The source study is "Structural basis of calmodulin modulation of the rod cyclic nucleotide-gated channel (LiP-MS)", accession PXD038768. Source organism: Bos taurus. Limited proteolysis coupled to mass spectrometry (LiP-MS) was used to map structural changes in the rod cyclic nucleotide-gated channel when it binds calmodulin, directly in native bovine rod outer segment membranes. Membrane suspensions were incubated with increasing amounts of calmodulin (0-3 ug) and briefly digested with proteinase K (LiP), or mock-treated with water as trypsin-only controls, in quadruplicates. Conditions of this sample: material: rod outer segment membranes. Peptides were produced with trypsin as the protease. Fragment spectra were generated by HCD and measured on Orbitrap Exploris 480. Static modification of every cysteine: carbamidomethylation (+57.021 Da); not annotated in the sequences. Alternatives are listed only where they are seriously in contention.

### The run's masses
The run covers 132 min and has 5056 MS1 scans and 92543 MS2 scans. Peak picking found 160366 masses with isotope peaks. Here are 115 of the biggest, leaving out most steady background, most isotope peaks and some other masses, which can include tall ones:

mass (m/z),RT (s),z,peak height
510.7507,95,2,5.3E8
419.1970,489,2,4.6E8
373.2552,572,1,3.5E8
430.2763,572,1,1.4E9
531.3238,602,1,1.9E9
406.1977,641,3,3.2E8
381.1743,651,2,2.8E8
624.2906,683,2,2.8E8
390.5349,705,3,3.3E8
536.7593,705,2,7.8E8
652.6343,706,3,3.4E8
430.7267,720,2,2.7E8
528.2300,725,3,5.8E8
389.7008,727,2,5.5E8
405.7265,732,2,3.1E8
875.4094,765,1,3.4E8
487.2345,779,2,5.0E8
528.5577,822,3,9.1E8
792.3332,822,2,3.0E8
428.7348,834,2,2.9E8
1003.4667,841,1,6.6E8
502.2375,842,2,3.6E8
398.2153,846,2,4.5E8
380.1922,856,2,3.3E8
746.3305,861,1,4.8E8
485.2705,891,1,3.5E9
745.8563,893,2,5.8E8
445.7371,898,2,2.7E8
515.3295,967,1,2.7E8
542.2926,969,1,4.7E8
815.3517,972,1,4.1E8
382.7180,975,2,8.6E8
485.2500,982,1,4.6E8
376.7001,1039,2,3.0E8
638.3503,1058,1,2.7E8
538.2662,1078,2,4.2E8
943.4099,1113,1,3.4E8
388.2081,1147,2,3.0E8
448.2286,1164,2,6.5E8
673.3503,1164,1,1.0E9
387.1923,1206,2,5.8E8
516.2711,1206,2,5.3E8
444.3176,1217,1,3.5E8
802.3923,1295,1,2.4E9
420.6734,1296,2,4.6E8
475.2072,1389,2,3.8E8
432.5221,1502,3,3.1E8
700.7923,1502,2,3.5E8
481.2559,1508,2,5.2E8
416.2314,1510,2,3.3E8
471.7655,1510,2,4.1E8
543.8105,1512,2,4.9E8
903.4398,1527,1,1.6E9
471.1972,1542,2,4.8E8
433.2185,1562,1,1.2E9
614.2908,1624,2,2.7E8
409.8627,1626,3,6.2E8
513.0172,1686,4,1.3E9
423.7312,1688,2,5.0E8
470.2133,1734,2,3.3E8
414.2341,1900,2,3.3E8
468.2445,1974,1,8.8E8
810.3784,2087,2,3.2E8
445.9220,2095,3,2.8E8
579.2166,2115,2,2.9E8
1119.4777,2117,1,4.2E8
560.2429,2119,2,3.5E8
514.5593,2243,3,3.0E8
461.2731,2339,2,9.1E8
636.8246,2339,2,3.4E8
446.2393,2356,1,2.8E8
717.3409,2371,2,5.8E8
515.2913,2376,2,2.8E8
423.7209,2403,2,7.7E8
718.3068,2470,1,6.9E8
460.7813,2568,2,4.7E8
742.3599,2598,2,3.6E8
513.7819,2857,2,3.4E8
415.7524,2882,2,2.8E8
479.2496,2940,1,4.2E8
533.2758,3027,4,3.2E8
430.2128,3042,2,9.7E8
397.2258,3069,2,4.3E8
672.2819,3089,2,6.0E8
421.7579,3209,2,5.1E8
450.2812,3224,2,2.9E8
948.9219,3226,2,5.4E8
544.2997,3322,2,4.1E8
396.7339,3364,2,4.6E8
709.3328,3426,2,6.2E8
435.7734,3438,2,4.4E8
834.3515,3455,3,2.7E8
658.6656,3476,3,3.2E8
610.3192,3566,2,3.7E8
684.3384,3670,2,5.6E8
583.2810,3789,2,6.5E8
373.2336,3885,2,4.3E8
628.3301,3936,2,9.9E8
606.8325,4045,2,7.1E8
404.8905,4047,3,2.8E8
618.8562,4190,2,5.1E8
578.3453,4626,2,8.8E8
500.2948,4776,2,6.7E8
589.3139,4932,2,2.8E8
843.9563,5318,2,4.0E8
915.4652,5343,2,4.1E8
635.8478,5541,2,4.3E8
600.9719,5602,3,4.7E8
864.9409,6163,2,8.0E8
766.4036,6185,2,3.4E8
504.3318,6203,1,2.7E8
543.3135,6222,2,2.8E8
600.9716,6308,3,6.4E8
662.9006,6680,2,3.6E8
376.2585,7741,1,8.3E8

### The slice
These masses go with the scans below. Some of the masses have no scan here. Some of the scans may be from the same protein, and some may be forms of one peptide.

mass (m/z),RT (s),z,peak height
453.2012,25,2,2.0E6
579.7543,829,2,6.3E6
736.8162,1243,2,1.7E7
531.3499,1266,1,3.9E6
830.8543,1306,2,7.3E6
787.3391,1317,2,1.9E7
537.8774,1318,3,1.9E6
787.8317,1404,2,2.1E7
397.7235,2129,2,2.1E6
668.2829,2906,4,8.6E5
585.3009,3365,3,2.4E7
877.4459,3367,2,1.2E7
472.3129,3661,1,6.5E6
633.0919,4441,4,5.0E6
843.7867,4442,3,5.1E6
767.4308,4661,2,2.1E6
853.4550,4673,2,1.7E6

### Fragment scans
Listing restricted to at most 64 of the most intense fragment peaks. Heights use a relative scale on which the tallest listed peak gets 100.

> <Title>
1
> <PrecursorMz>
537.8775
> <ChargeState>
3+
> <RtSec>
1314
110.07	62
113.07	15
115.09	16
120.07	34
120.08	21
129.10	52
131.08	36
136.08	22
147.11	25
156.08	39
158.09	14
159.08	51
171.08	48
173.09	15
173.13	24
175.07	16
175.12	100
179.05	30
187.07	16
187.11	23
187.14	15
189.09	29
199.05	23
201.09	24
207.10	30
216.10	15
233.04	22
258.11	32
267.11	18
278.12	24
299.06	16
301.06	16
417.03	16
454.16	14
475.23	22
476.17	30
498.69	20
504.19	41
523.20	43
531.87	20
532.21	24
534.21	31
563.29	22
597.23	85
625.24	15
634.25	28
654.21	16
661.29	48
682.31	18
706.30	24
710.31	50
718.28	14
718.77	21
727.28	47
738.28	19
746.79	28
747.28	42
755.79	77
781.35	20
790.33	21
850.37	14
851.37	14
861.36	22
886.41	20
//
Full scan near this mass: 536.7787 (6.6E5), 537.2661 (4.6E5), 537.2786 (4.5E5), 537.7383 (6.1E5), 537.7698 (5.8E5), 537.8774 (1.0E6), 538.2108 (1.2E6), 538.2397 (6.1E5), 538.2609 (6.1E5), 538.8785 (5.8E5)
Peak assignments: [(175.12, "y1"), (475.23, "y4"), (661.29, "y6"), (790.33, "y7"), (861.36, "y8"), (634.25, "y12 2+"), (727.28, "y14 2+"), (755.79, "y15 2+"), (504.19, "y15 3+"), (159.08, "b2"), (216.10, "b3"), (654.21, "b7"), (158.09, "y1-NH3"), (625.24, "y12-H2O 2+"), (718.28, "y14-H2O 2+"), (746.79, "y15-H2O 2+"), (131.08, "a2"), (531.87, "p-H2O 3+"), (532.21, "p-NH3 3+"), (258.11, "internal GEA"), (718.77, "y14-H2O 2+ isotope"), (747.28, "y15-H2O 2+ isotope")]
Match: TGGEAEAPAEGENGER and a calcium ion in place of two protons (+37.947 Da), position not fixed by the fragments
Confidence: 90%
Other candidates: -

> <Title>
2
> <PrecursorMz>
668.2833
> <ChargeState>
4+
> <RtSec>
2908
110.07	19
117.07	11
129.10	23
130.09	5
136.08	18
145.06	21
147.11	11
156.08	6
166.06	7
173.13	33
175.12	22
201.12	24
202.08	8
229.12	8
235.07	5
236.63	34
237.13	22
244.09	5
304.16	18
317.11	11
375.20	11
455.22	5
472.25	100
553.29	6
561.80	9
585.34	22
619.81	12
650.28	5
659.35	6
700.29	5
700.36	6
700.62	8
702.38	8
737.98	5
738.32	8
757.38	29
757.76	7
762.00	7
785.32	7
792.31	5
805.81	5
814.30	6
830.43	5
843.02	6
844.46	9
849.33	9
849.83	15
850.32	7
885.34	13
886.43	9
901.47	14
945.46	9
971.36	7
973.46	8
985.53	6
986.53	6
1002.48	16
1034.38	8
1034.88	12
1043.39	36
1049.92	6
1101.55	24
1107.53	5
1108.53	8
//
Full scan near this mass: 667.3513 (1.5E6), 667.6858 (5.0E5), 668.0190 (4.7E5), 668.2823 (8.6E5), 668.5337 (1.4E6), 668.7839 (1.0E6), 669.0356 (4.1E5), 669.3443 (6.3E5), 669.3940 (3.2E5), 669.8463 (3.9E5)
Peak assignments: [(175.12, "y1"), (304.16, "y2"), (375.20, "y3"), (472.25, "y4"), (236.63, "y4 2+"), (585.34, "y5"), (700.36, "y6"), (757.38, "y7"), (886.43, "y8"), (973.46, "y9"), (1049.92, "y20 2+"), (700.29, "y20 3+"), (737.98, "y21 3+"), (145.06, "b2"), (202.08, "b3"), (317.11, "b4"), (849.33, "b18 2+"), (1043.39, "b22 2+"), (455.22, "y4-NH3"), (1034.38, "b22-H2O 2+"), (1034.88, "b22-NH3 2+"), (117.07, "a2"), (201.12, "internal DI-CO"), (229.12, "internal DI"), (244.09, "internal NE"), (700.62, "y20 3+ isotope"), (738.32, "y21 3+ isotope"), (849.83, "b18 2+ isotope")]
Match: SGGDAALGGESEGKAENESEGDIPAER with a calcium ion in place of two protons (+37.947 Da) (unlocalised)
Confidence: 90%
Other candidates: -

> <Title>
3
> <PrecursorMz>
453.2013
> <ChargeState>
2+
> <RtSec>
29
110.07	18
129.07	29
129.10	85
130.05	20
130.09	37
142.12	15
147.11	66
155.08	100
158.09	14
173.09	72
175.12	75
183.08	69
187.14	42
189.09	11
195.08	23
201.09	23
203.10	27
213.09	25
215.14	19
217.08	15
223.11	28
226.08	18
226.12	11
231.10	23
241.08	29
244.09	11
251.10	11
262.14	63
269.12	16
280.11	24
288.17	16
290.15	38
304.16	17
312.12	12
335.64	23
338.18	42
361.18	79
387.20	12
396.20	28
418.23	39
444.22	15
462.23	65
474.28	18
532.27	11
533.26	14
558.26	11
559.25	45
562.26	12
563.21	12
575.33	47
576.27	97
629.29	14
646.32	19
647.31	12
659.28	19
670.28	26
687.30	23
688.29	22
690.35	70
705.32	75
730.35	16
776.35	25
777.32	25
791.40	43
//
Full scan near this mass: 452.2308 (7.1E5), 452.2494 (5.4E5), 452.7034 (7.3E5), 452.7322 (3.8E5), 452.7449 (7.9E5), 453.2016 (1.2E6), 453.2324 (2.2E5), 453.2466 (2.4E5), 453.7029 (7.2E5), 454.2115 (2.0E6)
Peak assignments: [(175.12, "y1"), (304.16, "y2"), (361.18, "y3"), (462.23, "y4"), (576.27, "y5"), (705.32, "y6"), (776.35, "y7"), (201.09, "b2"), (158.09, "y1-NH3"), (444.22, "y4-H2O"), (223.11, "y4-NH3 2+"), (558.26, "y5-H2O"), (559.25, "y5-NH3"), (687.30, "y6-H2O"), (688.29, "y6-NH3"), (183.08, "b2-H2O"), (312.12, "b3-H2O"), (173.09, "a2")]
Match: EAENTGER
Confidence: 99%
Other candidates: -

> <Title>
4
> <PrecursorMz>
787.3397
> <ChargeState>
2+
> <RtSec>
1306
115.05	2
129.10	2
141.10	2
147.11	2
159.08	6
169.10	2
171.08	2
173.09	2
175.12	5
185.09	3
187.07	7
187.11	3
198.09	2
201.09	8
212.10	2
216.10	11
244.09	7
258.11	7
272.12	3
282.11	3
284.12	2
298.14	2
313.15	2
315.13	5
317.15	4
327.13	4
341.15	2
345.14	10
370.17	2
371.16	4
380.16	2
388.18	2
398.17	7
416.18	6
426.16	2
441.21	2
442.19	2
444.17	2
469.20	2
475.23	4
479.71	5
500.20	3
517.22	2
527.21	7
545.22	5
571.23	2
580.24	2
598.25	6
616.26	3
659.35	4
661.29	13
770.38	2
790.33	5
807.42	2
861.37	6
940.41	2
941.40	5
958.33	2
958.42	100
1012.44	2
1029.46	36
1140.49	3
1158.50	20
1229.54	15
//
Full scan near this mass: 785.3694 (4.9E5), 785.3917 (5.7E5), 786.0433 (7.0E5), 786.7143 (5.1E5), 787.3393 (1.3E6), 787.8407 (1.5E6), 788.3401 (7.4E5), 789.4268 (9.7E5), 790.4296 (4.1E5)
Against scan 1, the neutral mass is about 37.95 Da lighter. Recurring here: scan 1's b2, b3, y1, y4, y6, y7 and y8. Moved by the same mass: that scan's b7 to 616.26.
Peak assignments: [(175.12, "y1"), (475.23, "y4"), (661.29, "y6"), (790.33, "y7"), (861.37, "y8"), (958.42, "y9"), (479.71, "y9 2+"), (1029.46, "y10"), (1158.50, "y11"), (1229.54, "y12"), (159.08, "b2"), (216.10, "b3"), (345.14, "b4"), (416.18, "b5"), (545.22, "b6"), (616.26, "b7"), (940.41, "y9-H2O"), (941.40, "y9-NH3"), (1012.44, "y10-NH3"), (1140.49, "y11-H2O"), (198.09, "b3-H2O"), (327.13, "b4-H2O"), (398.17, "b5-H2O"), (527.21, "b6-H2O"), (598.25, "b7-H2O"), (317.15, "a4"), (388.18, "a5"), (517.22, "a6"), (115.05, "internal GG"), (141.10, "internal AP-CO"), (169.10, "internal AP"), (173.09, "internal EA-CO"), (187.07, "internal GE"), (201.09, "internal EA"), (244.09, "internal EN"), (258.11, "internal GEA"), (272.12, "internal AEA"), (298.14, "internal EAP"), (315.13, "internal GGEA")]
Match: TGGEAEAPAEGENGER
Confidence: 99%
Other candidates: -

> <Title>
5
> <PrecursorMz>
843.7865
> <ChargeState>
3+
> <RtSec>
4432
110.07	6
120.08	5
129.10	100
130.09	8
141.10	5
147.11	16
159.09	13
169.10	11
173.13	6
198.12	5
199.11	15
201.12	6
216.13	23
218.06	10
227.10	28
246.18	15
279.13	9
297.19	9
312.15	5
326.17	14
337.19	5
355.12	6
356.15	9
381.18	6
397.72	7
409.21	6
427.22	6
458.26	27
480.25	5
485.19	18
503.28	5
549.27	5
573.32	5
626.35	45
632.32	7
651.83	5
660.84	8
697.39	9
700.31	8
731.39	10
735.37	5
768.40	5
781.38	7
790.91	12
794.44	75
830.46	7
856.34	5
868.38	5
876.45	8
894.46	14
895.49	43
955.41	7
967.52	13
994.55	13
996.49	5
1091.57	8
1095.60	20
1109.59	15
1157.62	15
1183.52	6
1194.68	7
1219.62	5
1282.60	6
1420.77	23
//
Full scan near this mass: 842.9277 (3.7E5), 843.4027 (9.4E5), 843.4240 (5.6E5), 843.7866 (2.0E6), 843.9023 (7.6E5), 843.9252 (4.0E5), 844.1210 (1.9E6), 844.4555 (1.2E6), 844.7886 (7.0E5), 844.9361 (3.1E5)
Peak assignments: [(147.11, "y1"), (246.18, "y2"), (458.26, "y4"), (626.35, "y6"), (697.39, "y7"), (794.44, "y8"), (397.72, "y8 2+"), (895.49, "y9"), (994.55, "y10"), (1095.60, "y11"), (1194.68, "y12"), (1420.77, "y14"), (1157.62, "y22 2+"), (216.13, "b2"), (700.31, "b6"), (1109.59, "b10"), (768.40, "b14 2+"), (129.10, "y1-H2O"), (130.09, "y1-NH3"), (198.12, "b2-H2O"), (199.11, "b2-NH3"), (1091.57, "b10-H2O"), (141.10, "internal PA-CO"), (169.10, "internal PA"), (173.13, "internal VT-CO"), (201.12, "internal VT"), (227.10, "internal PE"), (297.19, "internal PAK"), (312.15, "internal PDV"), (326.17, "internal PEV"), (337.19, "internal PAPA"), (356.15, "internal PEE"), (381.18, "internal PAPD"), (427.22, "internal PEVT"), (480.25, "internal PAPDV"), (485.19, "internal PEEE"), (549.27, "internal PAPAPD")]
Match: SKPEEEPAKLPEVTVTPAPAPDVK
Confidence: 99%
Other candidates: -

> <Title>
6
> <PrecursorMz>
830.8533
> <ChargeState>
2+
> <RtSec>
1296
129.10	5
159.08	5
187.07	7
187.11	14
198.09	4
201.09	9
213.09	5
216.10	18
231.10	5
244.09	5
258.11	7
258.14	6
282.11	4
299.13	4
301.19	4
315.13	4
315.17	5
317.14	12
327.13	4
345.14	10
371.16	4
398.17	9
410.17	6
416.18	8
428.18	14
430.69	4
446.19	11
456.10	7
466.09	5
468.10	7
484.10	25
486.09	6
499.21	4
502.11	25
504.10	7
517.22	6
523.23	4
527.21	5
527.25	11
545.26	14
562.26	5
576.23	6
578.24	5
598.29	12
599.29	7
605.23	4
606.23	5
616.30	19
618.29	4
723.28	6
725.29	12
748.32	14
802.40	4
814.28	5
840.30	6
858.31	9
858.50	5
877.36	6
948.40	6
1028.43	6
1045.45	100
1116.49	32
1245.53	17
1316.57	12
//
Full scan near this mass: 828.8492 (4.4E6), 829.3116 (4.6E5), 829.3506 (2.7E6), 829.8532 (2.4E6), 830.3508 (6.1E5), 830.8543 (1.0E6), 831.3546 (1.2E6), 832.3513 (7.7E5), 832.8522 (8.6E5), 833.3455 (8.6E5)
Compared with scan 4, the neutral mass is about 87.03 Da heavier. The peaks in common include scan 4's b2, b3, b4 and b5. Moved by the same mass: scan 4's y4 to 562.26 (y5 here), y6 to 748.32 (y7 here), y7 to 877.36 (y8 here), y8 to 948.40 (y9 here), y9 to 1045.45 (y10 here).
Peak assignments: [(562.26, "y5"), (748.32, "y7"), (877.36, "y8"), (948.40, "y9"), (1045.45, "y10"), (523.23, "y10 2+"), (1116.49, "y11"), (1245.53, "y12"), (1316.57, "y13"), (159.08, "b2"), (216.10, "b3"), (345.14, "b4"), (416.18, "b5"), (1028.43, "y10-NH3"), (198.09, "b3-H2O"), (327.13, "b4-H2O"), (398.17, "b5-H2O"), (527.21, "b6-H2O"), (317.14, "a4"), (187.07, "internal GE"), (201.09, "internal EA"), (244.09, "internal EN"), (258.11, "internal GEA"), (315.13, "internal GGEA")]
Match: TGGEAEAPAEGENGERS
Confidence: 99%
Other candidates: -

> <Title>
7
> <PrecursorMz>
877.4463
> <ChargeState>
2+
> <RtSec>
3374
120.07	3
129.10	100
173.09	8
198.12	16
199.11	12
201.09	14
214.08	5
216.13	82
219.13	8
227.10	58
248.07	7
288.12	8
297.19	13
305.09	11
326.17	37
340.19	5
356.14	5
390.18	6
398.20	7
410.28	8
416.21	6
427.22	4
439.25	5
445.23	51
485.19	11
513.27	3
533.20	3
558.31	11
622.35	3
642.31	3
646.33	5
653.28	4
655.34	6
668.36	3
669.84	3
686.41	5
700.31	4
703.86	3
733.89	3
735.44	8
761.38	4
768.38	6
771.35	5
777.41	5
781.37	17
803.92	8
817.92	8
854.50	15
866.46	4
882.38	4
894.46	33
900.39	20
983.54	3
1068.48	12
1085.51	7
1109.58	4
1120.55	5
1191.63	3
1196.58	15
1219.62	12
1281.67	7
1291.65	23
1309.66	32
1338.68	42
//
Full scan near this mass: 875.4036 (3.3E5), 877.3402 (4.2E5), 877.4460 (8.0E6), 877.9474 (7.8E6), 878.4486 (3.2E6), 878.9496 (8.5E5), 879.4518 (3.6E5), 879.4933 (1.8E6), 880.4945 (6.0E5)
Peak assignments: [(120.07, "y1"), (219.13, "y2"), (445.23, "y4"), (558.31, "y5"), (686.41, "y6"), (854.50, "y8"), (983.54, "y9"), (1338.68, "y12"), (669.84, "y12 2+"), (733.89, "y13 2+"), (777.41, "y14 2+"), (201.09, "b2"), (288.12, "b3"), (416.21, "b4"), (513.27, "b5"), (642.31, "b6"), (771.35, "b7"), (900.39, "b8"), (1068.48, "b10"), (1196.58, "b11"), (1309.66, "b12"), (655.34, "b12 2+"), (703.86, "b13 2+"), (768.38, "b14 2+"), (817.92, "b15 2+"), (427.22, "y4-H2O"), (398.20, "b4-H2O"), (882.38, "b8-H2O"), (1291.65, "b12-H2O"), (646.33, "b12-H2O 2+"), (173.09, "a2"), (1281.67, "a12"), (198.12, "internal SK-H2O"), (199.11, "internal PE-CO"), (216.13, "internal SK"), (227.10, "internal PE"), (297.19, "internal PAK"), (326.17, "internal PEV"), (340.19, "internal LPE"), (356.14, "internal PEE"), (410.28, "internal PAKL"), (439.25, "internal LPEV"), (485.19, "internal PEEE"), (653.28, "internal PEEEPA")]
Match: AESKPEEEPAKLPEVT
Confidence: 99%
Other candidates: -

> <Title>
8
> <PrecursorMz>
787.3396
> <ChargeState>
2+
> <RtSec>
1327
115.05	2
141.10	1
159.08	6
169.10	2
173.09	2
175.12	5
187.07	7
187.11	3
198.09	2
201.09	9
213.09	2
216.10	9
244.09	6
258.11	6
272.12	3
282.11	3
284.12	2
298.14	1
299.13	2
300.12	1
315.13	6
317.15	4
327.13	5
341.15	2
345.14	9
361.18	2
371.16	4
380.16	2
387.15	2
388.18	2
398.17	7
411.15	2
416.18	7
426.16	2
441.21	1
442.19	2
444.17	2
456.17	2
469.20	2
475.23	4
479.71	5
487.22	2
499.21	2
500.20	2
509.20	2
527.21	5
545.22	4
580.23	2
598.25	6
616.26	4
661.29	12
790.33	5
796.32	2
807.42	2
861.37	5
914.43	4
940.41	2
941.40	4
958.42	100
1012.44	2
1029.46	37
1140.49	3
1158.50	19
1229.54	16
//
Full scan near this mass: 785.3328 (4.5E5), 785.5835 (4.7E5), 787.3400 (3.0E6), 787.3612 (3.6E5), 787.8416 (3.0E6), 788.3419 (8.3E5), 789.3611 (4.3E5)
Same precursor as scan 4 and at about the same time. Shared peaks include that scan's y6, y7, y8, y9, y9 2+, y10, y11 and y12.
Peak assignments: [(175.12, "y1"), (361.18, "y3"), (475.23, "y4"), (661.29, "y6"), (790.33, "y7"), (861.37, "y8"), (958.42, "y9"), (479.71, "y9 2+"), (1029.46, "y10"), (1158.50, "y11"), (1229.54, "y12"), (159.08, "b2"), (216.10, "b3"), (345.14, "b4"), (416.18, "b5"), (545.22, "b6"), (616.26, "b7"), (940.41, "y9-H2O"), (941.40, "y9-NH3"), (1012.44, "y10-NH3"), (1140.49, "y11-H2O"), (198.09, "b3-H2O"), (327.13, "b4-H2O"), (398.17, "b5-H2O"), (527.21, "b6-H2O"), (598.25, "b7-H2O"), (317.15, "a4"), (388.18, "a5"), (115.05, "internal GG"), (141.10, "internal AP-CO"), (169.10, "internal AP"), (173.09, "internal EA-CO"), (187.07, "internal GE"), (201.09, "internal EA"), (244.09, "internal EN"), (258.11, "internal GEA"), (272.12, "internal AEA"), (298.14, "internal EAP"), (315.13, "internal GGEA"), (387.15, "internal GEAE")]
Match: TGGEAEAPAEGENGER
Confidence: 99%
Other candidates: -

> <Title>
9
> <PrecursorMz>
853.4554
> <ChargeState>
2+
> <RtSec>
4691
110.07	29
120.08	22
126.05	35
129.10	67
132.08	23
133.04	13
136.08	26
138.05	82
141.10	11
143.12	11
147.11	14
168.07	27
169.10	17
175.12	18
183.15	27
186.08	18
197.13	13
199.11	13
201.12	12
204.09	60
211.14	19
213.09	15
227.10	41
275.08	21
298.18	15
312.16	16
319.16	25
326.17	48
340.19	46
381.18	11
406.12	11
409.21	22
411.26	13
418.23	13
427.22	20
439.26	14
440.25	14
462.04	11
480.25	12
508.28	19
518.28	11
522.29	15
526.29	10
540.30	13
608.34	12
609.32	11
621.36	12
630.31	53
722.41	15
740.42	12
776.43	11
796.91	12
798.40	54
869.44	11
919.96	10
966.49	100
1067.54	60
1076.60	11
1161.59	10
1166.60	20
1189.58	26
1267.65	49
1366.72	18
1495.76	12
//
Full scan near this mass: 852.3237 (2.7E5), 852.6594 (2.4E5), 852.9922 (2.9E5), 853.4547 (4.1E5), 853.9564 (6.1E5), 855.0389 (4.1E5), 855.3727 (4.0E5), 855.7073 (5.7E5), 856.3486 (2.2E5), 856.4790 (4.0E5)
Peak assignments: [(319.16, "y3"), (418.23, "y4"), (630.31, "y6"), (798.40, "y8"), (869.44, "y9"), (966.49, "y10"), (1067.54, "y11"), (1166.60, "y12"), (1267.65, "y13"), (1366.72, "y14"), (1495.76, "y15"), (796.91, "y16 2+"), (211.14, "b2"), (340.19, "b3"), (439.26, "b4"), (540.30, "b5"), (740.42, "b7"), (1076.60, "b11"), (522.29, "b5-H2O"), (621.36, "b6-H2O"), (722.41, "b7-H2O"), (183.15, "a2"), (411.26, "a4"), (141.10, "internal PA-CO"), (169.10, "internal PA"), (199.11, "internal TP"), (201.12, "internal VT"), (213.09, "internal PD"), (227.10, "internal PE"), (298.18, "internal VTP"), (312.16, "internal PDV"), (326.17, "internal PEV"), (381.18, "internal PAPD"), (427.22, "internal PEVT"), (440.25, "internal PDVK"), (480.25, "internal PAPDV"), (526.29, "internal PEVTV"), (608.34, "internal PAPDVK")]
Match: LPEVTVTPAPAPDVKGD
Confidence: 99%
Other candidates: -

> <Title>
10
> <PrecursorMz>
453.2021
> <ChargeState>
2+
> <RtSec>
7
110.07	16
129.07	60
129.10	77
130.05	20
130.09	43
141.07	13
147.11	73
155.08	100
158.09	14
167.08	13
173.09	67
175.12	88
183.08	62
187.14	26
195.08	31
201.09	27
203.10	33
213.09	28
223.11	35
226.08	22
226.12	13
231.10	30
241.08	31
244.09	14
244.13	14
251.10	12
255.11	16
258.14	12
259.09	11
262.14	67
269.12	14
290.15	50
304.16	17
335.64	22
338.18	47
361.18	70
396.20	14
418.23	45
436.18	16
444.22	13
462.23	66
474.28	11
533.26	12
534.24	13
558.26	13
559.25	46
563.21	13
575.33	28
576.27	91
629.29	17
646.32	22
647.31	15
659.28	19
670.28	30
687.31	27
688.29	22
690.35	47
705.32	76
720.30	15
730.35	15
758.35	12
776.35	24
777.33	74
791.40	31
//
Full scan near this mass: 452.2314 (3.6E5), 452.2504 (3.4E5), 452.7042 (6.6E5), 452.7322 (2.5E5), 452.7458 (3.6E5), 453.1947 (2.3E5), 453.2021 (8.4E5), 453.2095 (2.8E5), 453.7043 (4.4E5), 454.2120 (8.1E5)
Same precursor as scan 3 and at about the same time. Recurring here: scan 3's b2, y1, y2, y3, y4, y5, y6 and y7.
Peak assignments: [(175.12, "y1"), (304.16, "y2"), (361.18, "y3"), (462.23, "y4"), (576.27, "y5"), (705.32, "y6"), (776.35, "y7"), (201.09, "b2"), (158.09, "y1-NH3"), (444.22, "y4-H2O"), (223.11, "y4-NH3 2+"), (558.26, "y5-H2O"), (559.25, "y5-NH3"), (687.31, "y6-H2O"), (688.29, "y6-NH3"), (758.35, "y7-H2O"), (183.08, "b2-H2O"), (173.09, "a2")]
Match: EAENTGER
Confidence: 99%
Other candidates: -

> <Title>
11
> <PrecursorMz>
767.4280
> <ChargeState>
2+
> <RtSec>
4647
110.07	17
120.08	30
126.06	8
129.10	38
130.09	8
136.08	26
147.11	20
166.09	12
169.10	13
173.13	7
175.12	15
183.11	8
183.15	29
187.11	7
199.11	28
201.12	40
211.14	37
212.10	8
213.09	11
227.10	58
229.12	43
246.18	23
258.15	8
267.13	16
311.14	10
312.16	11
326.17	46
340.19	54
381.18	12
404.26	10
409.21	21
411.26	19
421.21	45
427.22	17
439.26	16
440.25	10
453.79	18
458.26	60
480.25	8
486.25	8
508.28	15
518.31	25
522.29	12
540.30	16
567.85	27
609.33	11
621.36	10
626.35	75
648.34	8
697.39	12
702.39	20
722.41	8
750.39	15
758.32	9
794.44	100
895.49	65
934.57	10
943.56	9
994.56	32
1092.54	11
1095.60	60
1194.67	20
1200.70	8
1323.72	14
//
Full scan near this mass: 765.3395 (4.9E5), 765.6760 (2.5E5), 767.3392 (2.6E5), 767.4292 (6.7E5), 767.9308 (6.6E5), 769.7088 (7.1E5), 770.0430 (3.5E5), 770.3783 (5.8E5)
Compared with scan 9, the neutral mass is about 172.05 Da lighter. Shared peaks include scan 9's b2, b3, b4 and b5. Shifted by that mass: that scan's y4 to 246.18 (y2 here), y6 to 458.26 (y4 here), y8 to 626.35 (y6 here), y9 to 697.39 (y7 here), y10 to 794.44 (y8 here).
Peak assignments: [(147.11, "y1"), (246.18, "y2"), (458.26, "y4"), (626.35, "y6"), (697.39, "y7"), (794.44, "y8"), (895.49, "y9"), (994.56, "y10"), (1095.60, "y11"), (1194.67, "y12"), (1323.72, "y13"), (211.14, "b2"), (340.19, "b3"), (439.26, "b4"), (540.30, "b5"), (129.10, "y1-H2O"), (130.09, "y1-NH3"), (440.25, "y4-H2O"), (609.33, "y6-NH3"), (522.29, "b5-H2O"), (621.36, "b6-H2O"), (722.41, "b7-H2O"), (183.15, "a2"), (411.26, "a4"), (169.10, "internal PA"), (173.13, "internal VT-CO"), (183.11, "internal VT-H2O"), (199.11, "internal TP"), (201.12, "internal VT"), (213.09, "internal PD"), (227.10, "internal PE"), (229.12, "internal EV"), (312.16, "internal PDV"), (326.17, "internal PEV"), (381.18, "internal PAPD"), (427.22, "internal PEVT"), (480.25, "internal PAPDV")]
Match: LPEVTVTPAPAPDVK
Confidence: 99%
Other candidates: -

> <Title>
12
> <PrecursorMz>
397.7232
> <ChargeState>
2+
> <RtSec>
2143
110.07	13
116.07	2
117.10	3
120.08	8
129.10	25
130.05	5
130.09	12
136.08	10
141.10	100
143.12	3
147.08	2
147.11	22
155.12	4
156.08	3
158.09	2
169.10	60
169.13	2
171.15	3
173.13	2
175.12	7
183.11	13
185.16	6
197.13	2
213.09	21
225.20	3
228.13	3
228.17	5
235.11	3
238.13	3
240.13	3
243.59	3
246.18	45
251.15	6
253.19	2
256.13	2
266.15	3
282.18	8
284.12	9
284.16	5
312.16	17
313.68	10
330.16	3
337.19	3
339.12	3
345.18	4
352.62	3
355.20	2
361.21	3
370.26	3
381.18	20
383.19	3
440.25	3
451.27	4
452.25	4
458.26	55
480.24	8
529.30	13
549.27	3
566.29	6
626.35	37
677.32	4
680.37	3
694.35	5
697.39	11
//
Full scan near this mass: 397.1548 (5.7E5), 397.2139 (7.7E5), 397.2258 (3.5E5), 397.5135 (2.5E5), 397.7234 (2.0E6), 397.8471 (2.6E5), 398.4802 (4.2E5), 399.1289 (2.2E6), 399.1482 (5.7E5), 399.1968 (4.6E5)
Relative to scan 11, this peptide measures about 739.41 Da lighter. The peaks in common include that scan's y1, y2, y4, y6 and y7.
Peak assignments: [(147.11, "y1"), (246.18, "y2"), (361.21, "y3"), (458.26, "y4"), (529.30, "y5"), (626.35, "y6"), (313.68, "y6 2+"), (697.39, "y7"), (169.10, "b2"), (266.15, "b3"), (337.19, "b4"), (549.27, "b6"), (129.10, "y1-H2O"), (130.09, "y1-NH3"), (228.17, "y2-H2O"), (440.25, "y4-H2O"), (141.10, "a2"), (213.09, "internal PD"), (240.13, "internal APA"), (284.12, "internal APD"), (312.16, "internal PDV"), (381.18, "internal PAPD"), (383.19, "internal APDV"), (480.24, "internal PAPDV")]
Match: PAPAPDVK
Confidence: 99%
Other candidates: -

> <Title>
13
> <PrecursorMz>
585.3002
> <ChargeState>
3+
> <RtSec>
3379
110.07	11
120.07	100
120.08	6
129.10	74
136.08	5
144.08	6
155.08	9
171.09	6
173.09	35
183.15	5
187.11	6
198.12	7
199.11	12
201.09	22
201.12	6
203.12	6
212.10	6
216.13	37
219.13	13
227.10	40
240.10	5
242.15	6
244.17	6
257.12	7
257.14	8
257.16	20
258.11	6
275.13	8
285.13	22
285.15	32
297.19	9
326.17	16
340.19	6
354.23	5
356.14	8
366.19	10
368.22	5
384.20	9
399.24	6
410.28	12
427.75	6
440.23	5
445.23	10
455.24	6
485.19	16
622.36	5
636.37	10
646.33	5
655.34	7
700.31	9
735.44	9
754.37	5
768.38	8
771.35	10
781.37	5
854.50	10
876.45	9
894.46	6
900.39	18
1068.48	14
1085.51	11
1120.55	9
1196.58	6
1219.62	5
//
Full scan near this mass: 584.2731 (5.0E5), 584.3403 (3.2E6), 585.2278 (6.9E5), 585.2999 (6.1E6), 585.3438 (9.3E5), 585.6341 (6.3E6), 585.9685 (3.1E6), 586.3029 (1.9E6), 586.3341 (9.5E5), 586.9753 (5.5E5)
The same neutral mass as scan 7, at another charge and at about the same time. Recurring here: that scan's b10, b11, b12 2+, b14 2+, y1, y2, y4 and y8.
Peak assignments: [(120.07, "y1"), (219.13, "y2"), (445.23, "y4"), (854.50, "y8"), (427.75, "y8 2+"), (201.09, "b2"), (257.14, "b5 2+"), (771.35, "b7"), (900.39, "b8"), (1068.48, "b10"), (1196.58, "b11"), (655.34, "b12 2+"), (768.38, "b14 2+"), (201.12, "y2-H2O"), (646.33, "b12-H2O 2+"), (173.09, "a2"), (297.19, "internal PAK"), (326.17, "internal PEV"), (340.19, "internal LPE"), (356.14, "internal PEE"), (410.28, "internal PAKL"), (485.19, "internal PEEE"), (636.37, "internal PAKLPE")]
Match: AESKPEEEPAKLPEVT
Confidence: 99%
Other candidates: -

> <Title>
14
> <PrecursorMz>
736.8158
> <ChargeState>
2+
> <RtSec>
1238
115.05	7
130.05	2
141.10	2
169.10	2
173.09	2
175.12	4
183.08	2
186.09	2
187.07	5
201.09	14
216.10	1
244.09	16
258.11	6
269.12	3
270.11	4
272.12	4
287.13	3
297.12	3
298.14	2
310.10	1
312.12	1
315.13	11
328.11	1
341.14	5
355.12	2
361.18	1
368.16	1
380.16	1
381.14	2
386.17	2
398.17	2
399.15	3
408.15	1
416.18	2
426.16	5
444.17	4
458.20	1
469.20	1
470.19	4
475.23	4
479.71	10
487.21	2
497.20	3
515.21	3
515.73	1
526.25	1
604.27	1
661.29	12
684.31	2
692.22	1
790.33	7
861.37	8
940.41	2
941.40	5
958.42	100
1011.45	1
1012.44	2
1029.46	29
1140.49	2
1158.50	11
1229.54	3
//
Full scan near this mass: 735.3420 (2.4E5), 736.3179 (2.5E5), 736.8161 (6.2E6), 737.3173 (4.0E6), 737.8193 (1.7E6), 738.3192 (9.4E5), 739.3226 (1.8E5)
Against scan 8, the neutral mass is about 101.05 Da lighter. Recurring here: scan 8's y6, y7, y8, y9, y9 2+, y10, y11 and y12. Moved by the same mass: scan 8's b3 to 115.05 (b2 here), b4 to 244.09 (b3 here), b5 to 315.13 (b4 here), b6 to 444.17 (b5 here), b7 to 515.21 (b6 here).
Peak assignments: [(175.12, "y1"), (361.18, "y3"), (475.23, "y4"), (604.27, "y5"), (661.29, "y6"), (790.33, "y7"), (861.37, "y8"), (958.42, "y9"), (479.71, "y9 2+"), (1029.46, "y10"), (1158.50, "y11"), (1229.54, "y12"), (115.05, "b2"), (244.09, "b3"), (315.13, "b4"), (444.17, "b5"), (515.21, "b6"), (287.13, "y2-NH3"), (458.20, "y4-NH3"), (940.41, "y9-H2O"), (941.40, "y9-NH3"), (1011.45, "y10-H2O"), (1012.44, "y10-NH3"), (1140.49, "y11-H2O"), (297.12, "b4-H2O"), (426.16, "b5-H2O"), (497.20, "b6-H2O"), (216.10, "a3"), (416.18, "a5"), (487.21, "a6"), (141.10, "internal AP-CO"), (169.10, "internal AP"), (173.09, "internal EA-CO"), (183.08, "internal EA-H2O"), (187.07, "internal GE"), (201.09, "internal EA"), (258.11, "internal GEA"), (272.12, "internal AEA"), (298.14, "internal EAP")]
Match: GGEAEAPAEGENGER
Confidence: 99%
Other candidates: -

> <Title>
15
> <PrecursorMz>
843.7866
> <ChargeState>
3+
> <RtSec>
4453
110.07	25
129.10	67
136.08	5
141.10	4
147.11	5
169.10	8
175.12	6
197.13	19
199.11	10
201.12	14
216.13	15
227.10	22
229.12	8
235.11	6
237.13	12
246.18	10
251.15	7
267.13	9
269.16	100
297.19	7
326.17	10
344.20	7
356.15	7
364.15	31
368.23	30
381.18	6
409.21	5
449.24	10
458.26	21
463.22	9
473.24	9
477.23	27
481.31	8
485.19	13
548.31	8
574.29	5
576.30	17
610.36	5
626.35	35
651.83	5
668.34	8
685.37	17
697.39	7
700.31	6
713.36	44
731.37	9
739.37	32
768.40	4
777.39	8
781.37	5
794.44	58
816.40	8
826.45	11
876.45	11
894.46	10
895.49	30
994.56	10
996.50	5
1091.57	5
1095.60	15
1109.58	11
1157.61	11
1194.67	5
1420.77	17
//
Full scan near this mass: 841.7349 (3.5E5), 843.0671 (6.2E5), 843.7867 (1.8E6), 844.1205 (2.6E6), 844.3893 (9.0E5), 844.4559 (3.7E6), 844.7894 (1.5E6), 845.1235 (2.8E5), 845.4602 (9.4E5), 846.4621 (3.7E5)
The same precursor as scan 5 and at about the same time. The peaks in common include that scan's y7, y8, y9, y10, y11, y12, y14 and y22 2+.
Peak assignments: [(147.11, "y1"), (246.18, "y2"), (458.26, "y4"), (626.35, "y6"), (697.39, "y7"), (794.44, "y8"), (895.49, "y9"), (994.56, "y10"), (1095.60, "y11"), (548.31, "y11 2+"), (1194.67, "y12"), (1420.77, "y14"), (1157.61, "y22 2+"), (216.13, "b2"), (700.31, "b6"), (996.50, "b9"), (1109.58, "b10"), (668.34, "b12 2+"), (768.40, "b14 2+"), (129.10, "y1-H2O"), (199.11, "b2-NH3"), (1091.57, "b10-H2O"), (297.19, "internal PAK"), (326.17, "internal PEV"), (356.15, "internal PEE"), (381.18, "internal PAPD"), (485.19, "internal PEEE")]
Match: SKPEEEPAKLPEVTVTPAPAPDVK
Confidence: 99%
Other candidates: -

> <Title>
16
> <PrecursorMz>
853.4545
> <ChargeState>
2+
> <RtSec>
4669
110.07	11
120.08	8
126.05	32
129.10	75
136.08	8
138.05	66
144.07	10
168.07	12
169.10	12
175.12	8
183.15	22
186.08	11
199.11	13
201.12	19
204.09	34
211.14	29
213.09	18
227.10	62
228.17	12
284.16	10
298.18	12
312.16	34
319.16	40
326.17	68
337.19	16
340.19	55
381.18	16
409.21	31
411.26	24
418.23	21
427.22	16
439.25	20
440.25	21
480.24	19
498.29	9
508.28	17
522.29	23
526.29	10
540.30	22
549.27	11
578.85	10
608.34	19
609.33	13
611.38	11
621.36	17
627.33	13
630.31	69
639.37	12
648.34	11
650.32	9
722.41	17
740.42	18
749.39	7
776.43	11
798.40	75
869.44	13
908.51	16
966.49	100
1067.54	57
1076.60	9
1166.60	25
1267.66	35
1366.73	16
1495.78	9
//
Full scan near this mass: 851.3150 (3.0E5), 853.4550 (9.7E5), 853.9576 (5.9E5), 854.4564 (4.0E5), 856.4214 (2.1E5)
The same precursor as scan 9 and at about the same time. The peaks in common include scan 9's y8, y9, y10, y11, y12, y13, y14 and y15.
Peak assignments: [(319.16, "y3"), (418.23, "y4"), (630.31, "y6"), (798.40, "y8"), (869.44, "y9"), (966.49, "y10"), (1067.54, "y11"), (1166.60, "y12"), (1267.66, "y13"), (1366.73, "y14"), (1495.78, "y15"), (211.14, "b2"), (340.19, "b3"), (439.25, "b4"), (540.30, "b5"), (639.37, "b6"), (740.42, "b7"), (908.51, "b9"), (1076.60, "b11"), (522.29, "b5-H2O"), (621.36, "b6-H2O"), (722.41, "b7-H2O"), (183.15, "a2"), (411.26, "a4"), (611.38, "a6"), (169.10, "internal PA"), (199.11, "internal TP"), (201.12, "internal VT"), (213.09, "internal PD"), (227.10, "internal PE"), (228.17, "internal VK"), (298.18, "internal VTP"), (312.16, "internal PDV"), (326.17, "internal PEV"), (337.19, "internal PAPA"), (381.18, "internal PAPD"), (427.22, "internal PEVT"), (440.25, "internal PDVK"), (480.24, "internal PAPDV"), (526.29, "internal PEVTV"), (549.27, "internal PAPAPD"), (608.34, "internal PAPDVK"), (627.33, "internal PEVTVT")]
Match: LPEVTVTPAPAPDVKGD
Confidence: 99%
Other candidates: -

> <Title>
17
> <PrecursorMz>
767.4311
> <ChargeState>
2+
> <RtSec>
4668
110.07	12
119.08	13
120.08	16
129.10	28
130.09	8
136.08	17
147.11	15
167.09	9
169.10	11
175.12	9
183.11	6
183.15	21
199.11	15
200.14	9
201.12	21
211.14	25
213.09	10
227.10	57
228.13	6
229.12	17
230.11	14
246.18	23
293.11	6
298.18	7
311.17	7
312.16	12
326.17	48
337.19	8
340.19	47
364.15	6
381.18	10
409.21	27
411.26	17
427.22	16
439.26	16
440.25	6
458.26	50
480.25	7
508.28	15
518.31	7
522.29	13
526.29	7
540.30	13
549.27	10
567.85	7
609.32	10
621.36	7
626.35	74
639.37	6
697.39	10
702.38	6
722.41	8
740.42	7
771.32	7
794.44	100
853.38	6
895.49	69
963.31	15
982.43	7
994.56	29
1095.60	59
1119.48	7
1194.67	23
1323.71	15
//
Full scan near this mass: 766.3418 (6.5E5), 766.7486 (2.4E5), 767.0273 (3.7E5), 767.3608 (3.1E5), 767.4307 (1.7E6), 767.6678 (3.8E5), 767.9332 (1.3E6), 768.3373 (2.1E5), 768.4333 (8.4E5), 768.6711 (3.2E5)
Same precursor as scan 11 and at about the same time. The peaks in common include scan 11's y6, y7, y8, y9, y10, y11, y12 and y13.
Peak assignments: [(147.11, "y1"), (246.18, "y2"), (458.26, "y4"), (626.35, "y6"), (697.39, "y7"), (794.44, "y8"), (895.49, "y9"), (994.56, "y10"), (1095.60, "y11"), (1194.67, "y12"), (1323.71, "y13"), (211.14, "b2"), (340.19, "b3"), (439.26, "b4"), (540.30, "b5"), (639.37, "b6"), (740.42, "b7"), (129.10, "y1-H2O"), (130.09, "y1-NH3"), (440.25, "y4-H2O"), (609.32, "y6-NH3"), (522.29, "b5-H2O"), (621.36, "b6-H2O"), (722.41, "b7-H2O"), (183.15, "a2"), (411.26, "a4"), (169.10, "internal PA"), (183.11, "internal VT-H2O"), (199.11, "internal TP"), (201.12, "internal VT"), (213.09, "internal PD"), (227.10, "internal PE"), (229.12, "internal EV"), (298.18, "internal VTP"), (312.16, "internal PDV"), (326.17, "internal PEV"), (337.19, "internal PAPA"), (381.18, "internal PAPD"), (427.22, "internal PEVT"), (480.25, "internal PAPDV"), (526.29, "internal PEVTV"), (549.27, "internal PAPAPD")]
Match: LPEVTVTPAPAPDVK
Confidence: 99%
Other candidates: -

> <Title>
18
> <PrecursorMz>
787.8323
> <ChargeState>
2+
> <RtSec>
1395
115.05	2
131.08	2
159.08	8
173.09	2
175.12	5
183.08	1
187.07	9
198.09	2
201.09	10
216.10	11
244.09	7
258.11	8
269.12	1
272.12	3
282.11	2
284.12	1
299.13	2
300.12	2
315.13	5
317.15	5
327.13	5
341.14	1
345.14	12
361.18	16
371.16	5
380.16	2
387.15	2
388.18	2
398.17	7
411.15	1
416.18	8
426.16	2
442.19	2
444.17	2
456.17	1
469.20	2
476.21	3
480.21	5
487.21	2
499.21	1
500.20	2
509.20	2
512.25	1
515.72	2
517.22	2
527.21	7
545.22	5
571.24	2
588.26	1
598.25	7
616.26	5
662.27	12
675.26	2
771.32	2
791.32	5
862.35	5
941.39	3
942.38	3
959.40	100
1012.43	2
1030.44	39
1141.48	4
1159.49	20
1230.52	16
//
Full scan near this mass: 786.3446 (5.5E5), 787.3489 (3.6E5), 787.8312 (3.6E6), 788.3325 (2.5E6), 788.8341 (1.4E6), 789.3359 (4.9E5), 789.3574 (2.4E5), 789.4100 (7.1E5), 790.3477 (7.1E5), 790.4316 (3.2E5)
Relative to scan 4, this peptide measures about 0.99 Da heavier. The peaks in common include scan 4's b2, b3, b4, b5, b6, b7 and y1. Shifted by that mass: scan 4's y4 to 476.21, y6 to 662.27, y7 to 791.32, y8 to 862.35, y9 to 959.40.
Peak assignments: [(175.12, "y1"), (361.18, "y3"), (476.21, "y4"), (662.27, "y6"), (791.32, "y7"), (862.35, "y8"), (959.40, "y9"), (480.21, "y9 2+"), (1030.44, "y10"), (515.72, "y10 2+"), (1159.49, "y11"), (1230.52, "y12"), (159.08, "b2"), (216.10, "b3"), (345.14, "b4"), (416.18, "b5"), (545.22, "b6"), (616.26, "b7"), (941.39, "y9-H2O"), (942.38, "y9-NH3"), (1012.43, "y10-H2O"), (1141.48, "y11-H2O"), (571.24, "y11-H2O 2+"), (198.09, "b3-H2O"), (327.13, "b4-H2O"), (398.17, "b5-H2O"), (527.21, "b6-H2O"), (598.25, "b7-H2O"), (131.08, "a2"), (317.15, "a4"), (388.18, "a5"), (517.22, "a6"), (588.26, "a7"), (115.05, "internal GG"), (173.09, "internal EA-CO"), (183.08, "internal EA-H2O"), (187.07, "internal GE"), (201.09, "internal EA"), (244.09, "internal GGE"), (258.11, "internal GEA"), (272.12, "internal AEA"), (315.13, "internal GGEA"), (387.15, "internal GEAE")]
Match: TGGEAEAPAEGEN[Deamidated]GER
Confidence: 99%
Other candidates: -

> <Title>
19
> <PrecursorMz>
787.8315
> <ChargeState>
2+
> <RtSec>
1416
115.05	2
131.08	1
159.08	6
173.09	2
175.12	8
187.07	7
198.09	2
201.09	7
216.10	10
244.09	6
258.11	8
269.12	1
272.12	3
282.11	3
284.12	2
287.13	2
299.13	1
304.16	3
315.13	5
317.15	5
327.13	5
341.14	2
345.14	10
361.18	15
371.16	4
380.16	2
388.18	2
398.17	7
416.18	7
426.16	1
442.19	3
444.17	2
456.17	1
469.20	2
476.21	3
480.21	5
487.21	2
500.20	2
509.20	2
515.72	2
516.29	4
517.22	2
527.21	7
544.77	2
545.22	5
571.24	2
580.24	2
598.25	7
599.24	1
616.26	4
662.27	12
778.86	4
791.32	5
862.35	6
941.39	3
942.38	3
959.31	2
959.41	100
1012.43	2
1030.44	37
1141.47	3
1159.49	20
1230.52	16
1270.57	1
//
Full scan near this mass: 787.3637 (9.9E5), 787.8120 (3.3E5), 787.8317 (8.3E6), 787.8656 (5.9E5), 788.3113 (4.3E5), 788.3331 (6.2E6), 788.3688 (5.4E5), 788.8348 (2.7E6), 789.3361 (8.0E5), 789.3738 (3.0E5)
Same precursor as scan 18 and at about the same time. Recurring here: scan 18's y7, y8, y9, y9 2+, y10, y10 2+, y11 and y12.
Peak assignments: [(175.12, "y1"), (304.16, "y2"), (361.18, "y3"), (476.21, "y4"), (662.27, "y6"), (791.32, "y7"), (862.35, "y8"), (959.41, "y9"), (480.21, "y9 2+"), (1030.44, "y10"), (515.72, "y10 2+"), (1159.49, "y11"), (1230.52, "y12"), (159.08, "b2"), (216.10, "b3"), (345.14, "b4"), (416.18, "b5"), (545.22, "b6"), (616.26, "b7"), (287.13, "y2-NH3"), (941.39, "y9-H2O"), (942.38, "y9-NH3"), (1012.43, "y10-H2O"), (1141.47, "y11-H2O"), (571.24, "y11-H2O 2+"), (198.09, "b3-H2O"), (327.13, "b4-H2O"), (398.17, "b5-H2O"), (527.21, "b6-H2O"), (598.25, "b7-H2O"), (131.08, "a2"), (317.15, "a4"), (388.18, "a5"), (517.22, "a6"), (115.05, "internal GG"), (173.09, "internal EA-CO"), (187.07, "internal GE"), (201.09, "internal EA"), (244.09, "internal GGE"), (258.11, "internal GEA"), (272.12, "internal AEA"), (315.13, "internal GGEA")]
Match: TGGEAEAPAEGEN[Deamidated]GER
Confidence: 99%
Other candidates: -

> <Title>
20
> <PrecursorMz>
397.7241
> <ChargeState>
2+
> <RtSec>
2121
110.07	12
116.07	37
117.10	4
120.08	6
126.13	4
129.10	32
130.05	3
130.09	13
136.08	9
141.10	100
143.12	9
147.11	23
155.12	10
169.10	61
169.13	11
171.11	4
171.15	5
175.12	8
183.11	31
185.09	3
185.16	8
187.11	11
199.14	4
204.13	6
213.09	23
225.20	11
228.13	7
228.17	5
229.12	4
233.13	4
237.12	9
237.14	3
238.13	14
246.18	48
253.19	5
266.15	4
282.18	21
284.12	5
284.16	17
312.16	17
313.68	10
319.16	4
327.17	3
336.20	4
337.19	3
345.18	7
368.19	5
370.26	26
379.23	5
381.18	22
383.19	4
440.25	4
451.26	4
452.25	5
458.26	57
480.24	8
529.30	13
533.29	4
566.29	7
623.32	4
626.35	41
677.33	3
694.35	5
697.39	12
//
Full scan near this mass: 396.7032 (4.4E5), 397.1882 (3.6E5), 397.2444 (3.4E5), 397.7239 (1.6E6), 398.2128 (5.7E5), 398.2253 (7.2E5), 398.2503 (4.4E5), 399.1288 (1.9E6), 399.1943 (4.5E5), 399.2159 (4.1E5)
Same precursor as scan 12 and at about the same time. Recurring here: scan 12's b4, y1, y2, y4, y5, y6, y6 2+ and y7.
Peak assignments: [(147.11, "y1"), (246.18, "y2"), (458.26, "y4"), (529.30, "y5"), (626.35, "y6"), (313.68, "y6 2+"), (697.39, "y7"), (169.10, "b2"), (266.15, "b3"), (337.19, "b4"), (129.10, "y1-H2O"), (130.09, "y1-NH3"), (228.17, "y2-H2O"), (440.25, "y4-H2O"), (141.10, "a2"), (185.09, "internal PD-CO"), (213.09, "internal PD"), (284.12, "internal APD"), (312.16, "internal PDV"), (381.18, "internal PAPD"), (383.19, "internal APDV"), (480.24, "internal PAPDV")]
Match: PAPAPDVK
Confidence: 99%
Other candidates: -

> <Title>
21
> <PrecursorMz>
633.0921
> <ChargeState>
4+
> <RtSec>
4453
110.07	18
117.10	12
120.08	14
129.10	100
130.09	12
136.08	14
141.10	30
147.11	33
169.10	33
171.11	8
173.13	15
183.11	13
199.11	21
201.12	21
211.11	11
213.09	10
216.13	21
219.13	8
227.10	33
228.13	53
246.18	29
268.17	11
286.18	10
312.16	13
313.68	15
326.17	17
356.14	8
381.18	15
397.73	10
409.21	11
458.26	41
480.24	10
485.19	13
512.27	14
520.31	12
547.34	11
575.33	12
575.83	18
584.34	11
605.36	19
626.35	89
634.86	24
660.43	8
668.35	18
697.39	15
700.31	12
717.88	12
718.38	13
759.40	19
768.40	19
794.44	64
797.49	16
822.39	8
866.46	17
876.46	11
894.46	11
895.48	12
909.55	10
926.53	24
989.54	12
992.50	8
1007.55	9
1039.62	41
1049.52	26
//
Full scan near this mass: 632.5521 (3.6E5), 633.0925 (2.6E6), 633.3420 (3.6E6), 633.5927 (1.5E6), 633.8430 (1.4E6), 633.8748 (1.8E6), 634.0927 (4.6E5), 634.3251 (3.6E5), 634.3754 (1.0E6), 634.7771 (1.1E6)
Same neutral mass as scan 15, in a different charge state and at about the same time. Shared peaks include that scan's b14 2+, y1, y2, y4, y6, y7, y8 and y9.
Peak assignments: [(147.11, "y1"), (246.18, "y2"), (458.26, "y4"), (626.35, "y6"), (313.68, "y6 2+"), (697.39, "y7"), (794.44, "y8"), (397.73, "y8 2+"), (895.48, "y9"), (216.13, "b2"), (700.31, "b6"), (668.35, "b12 2+"), (717.88, "b13 2+"), (768.40, "b14 2+"), (129.10, "y1-H2O"), (130.09, "y1-NH3"), (512.27, "y5-NH3"), (199.11, "b2-NH3"), (759.40, "b14-H2O 2+"), (312.16, "internal PDV"), (326.17, "internal PEV"), (356.14, "internal PEE"), (381.18, "internal PAPD"), (480.24, "internal PAPDV"), (485.19, "internal PEEE"), (718.38, "b13 2+ isotope")]
Match: SKPEEEPAKLPEVTVTPAPAPDVK
Confidence: 99%
Other candidates: -

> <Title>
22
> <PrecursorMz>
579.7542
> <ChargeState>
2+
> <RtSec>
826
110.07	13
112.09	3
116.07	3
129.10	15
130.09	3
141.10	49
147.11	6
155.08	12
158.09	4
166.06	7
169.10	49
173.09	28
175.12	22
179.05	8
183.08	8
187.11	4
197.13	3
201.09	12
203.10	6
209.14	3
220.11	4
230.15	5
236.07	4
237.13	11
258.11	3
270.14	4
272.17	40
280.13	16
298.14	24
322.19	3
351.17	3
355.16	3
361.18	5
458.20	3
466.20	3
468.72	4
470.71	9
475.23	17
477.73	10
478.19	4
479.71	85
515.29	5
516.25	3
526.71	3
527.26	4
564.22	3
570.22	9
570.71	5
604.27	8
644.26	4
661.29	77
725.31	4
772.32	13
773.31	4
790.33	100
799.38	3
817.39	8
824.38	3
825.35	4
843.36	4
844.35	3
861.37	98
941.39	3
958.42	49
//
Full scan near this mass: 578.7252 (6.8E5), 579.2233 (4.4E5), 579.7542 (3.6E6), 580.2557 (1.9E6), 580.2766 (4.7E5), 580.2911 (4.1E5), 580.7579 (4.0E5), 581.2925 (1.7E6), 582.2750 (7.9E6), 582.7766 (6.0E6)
Compared with scan 14, this peptide measures about 314.12 Da lighter. The peaks in common include scan 14's y3, y4, y5, y6, y7, y8, y9 and y9 2+. Moved by the same mass: scan 14's b6 to 201.09 (b2 here).
Peak assignments: [(175.12, "y1"), (361.18, "y3"), (475.23, "y4"), (604.27, "y5"), (661.29, "y6"), (790.33, "y7"), (861.37, "y8"), (958.42, "y9"), (479.71, "y9 2+"), (201.09, "b2"), (298.14, "b3"), (158.09, "y1-NH3"), (458.20, "y4-NH3"), (644.26, "y6-NH3"), (772.32, "y7-H2O"), (773.31, "y7-NH3"), (843.36, "y8-H2O"), (844.35, "y8-NH3"), (941.39, "y9-NH3"), (470.71, "y9-H2O 2+"), (183.08, "b2-H2O"), (280.13, "b3-H2O"), (351.17, "b4-H2O"), (173.09, "a2"), (270.14, "a3"), (141.10, "internal AP-CO"), (169.10, "internal AP"), (258.11, "internal AEG"), (355.16, "internal PAEG"), (112.09, "Imm-R-NH3")]
Match: EAPAEGENGER
Confidence: 99%
Other candidates: -

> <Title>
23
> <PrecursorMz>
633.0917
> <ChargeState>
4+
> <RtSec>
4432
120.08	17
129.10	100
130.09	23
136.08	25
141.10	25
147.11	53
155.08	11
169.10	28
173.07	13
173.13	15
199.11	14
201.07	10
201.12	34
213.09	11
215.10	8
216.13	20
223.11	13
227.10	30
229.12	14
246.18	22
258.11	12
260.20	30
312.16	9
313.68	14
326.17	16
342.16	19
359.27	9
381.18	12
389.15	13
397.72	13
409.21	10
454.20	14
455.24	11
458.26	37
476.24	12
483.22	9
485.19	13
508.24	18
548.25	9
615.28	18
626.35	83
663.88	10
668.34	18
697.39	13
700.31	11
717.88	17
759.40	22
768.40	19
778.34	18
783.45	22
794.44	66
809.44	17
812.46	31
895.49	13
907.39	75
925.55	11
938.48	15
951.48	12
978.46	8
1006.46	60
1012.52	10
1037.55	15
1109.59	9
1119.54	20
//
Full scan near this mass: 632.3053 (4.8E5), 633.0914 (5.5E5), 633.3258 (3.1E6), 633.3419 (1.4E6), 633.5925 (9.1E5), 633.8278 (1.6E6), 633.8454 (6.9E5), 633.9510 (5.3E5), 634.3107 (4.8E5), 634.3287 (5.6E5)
Same neutral mass as scan 5, in a different charge state and at about the same time. Recurring here: that scan's y1, y2, y4, y6, y7, y8, y8 2+ and y9.
Peak assignments: [(147.11, "y1"), (246.18, "y2"), (458.26, "y4"), (626.35, "y6"), (313.68, "y6 2+"), (697.39, "y7"), (794.44, "y8"), (397.72, "y8 2+"), (895.49, "y9"), (216.13, "b2"), (700.31, "b6"), (1109.59, "b10"), (668.34, "b12 2+"), (717.88, "b13 2+"), (768.40, "b14 2+"), (129.10, "y1-H2O"), (130.09, "y1-NH3"), (199.11, "b2-NH3"), (759.40, "b14-H2O 2+"), (312.16, "internal PDV"), (326.17, "internal PEV"), (381.18, "internal PAPD"), (485.19, "internal PEEE")]
Match: SKPEEEPAKLPEVTVTPAPAPDVK
Confidence: 99%
Other candidates: -

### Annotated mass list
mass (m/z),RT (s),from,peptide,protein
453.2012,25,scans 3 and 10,EAENTGER,SLC24A1
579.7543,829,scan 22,EAPAEGENGER,SLC24A1
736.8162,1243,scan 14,GGEAEAPAEGENGER,SLC24A1
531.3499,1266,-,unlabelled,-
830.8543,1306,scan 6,TGGEAEAPAEGENGERS,SLC24A1
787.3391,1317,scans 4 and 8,TGGEAEAPAEGENGER,SLC24A1
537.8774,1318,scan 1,"TGGEAEAPAEGENGER and a calcium ion in place of two protons (+37.947 Da), position not fixed by the fragments",SLC24A1
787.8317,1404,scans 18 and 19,TGGEAEAPAEGEN[Deamidated]GER,SLC24A1
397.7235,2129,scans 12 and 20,PAPAPDVK,SLC24A1
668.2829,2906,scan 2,SGGDAALGGESEGKAENESEGDIPAER with a calcium ion in place of two protons (+37.947 Da); the site is not settled,SLC24A1
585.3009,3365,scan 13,AESKPEEEPAKLPEVT,SLC24A1
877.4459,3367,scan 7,AESKPEEEPAKLPEVT,SLC24A1
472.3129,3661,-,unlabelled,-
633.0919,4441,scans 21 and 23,SKPEEEPAKLPEVTVTPAPAPDVK,SLC24A1
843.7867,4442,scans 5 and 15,SKPEEEPAKLPEVTVTPAPAPDVK,SLC24A1
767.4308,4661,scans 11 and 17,LPEVTVTPAPAPDVK,SLC24A1
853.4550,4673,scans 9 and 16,LPEVTVTPAPAPDVKGD,SLC24A1

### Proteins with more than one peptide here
- Scans 1, 2, 3, 4, 5, 6, 7, 8, 9, 10, 11, 12, 13, 14, 15, 16, 17, 18, 19, 20, 21, 22 and 23: 11 peptides of Sodium/potassium/calcium exchanger 1 (SLC24A1, Q28139). These scans cover residues 702-729 and 742-792 of its 1216 residues.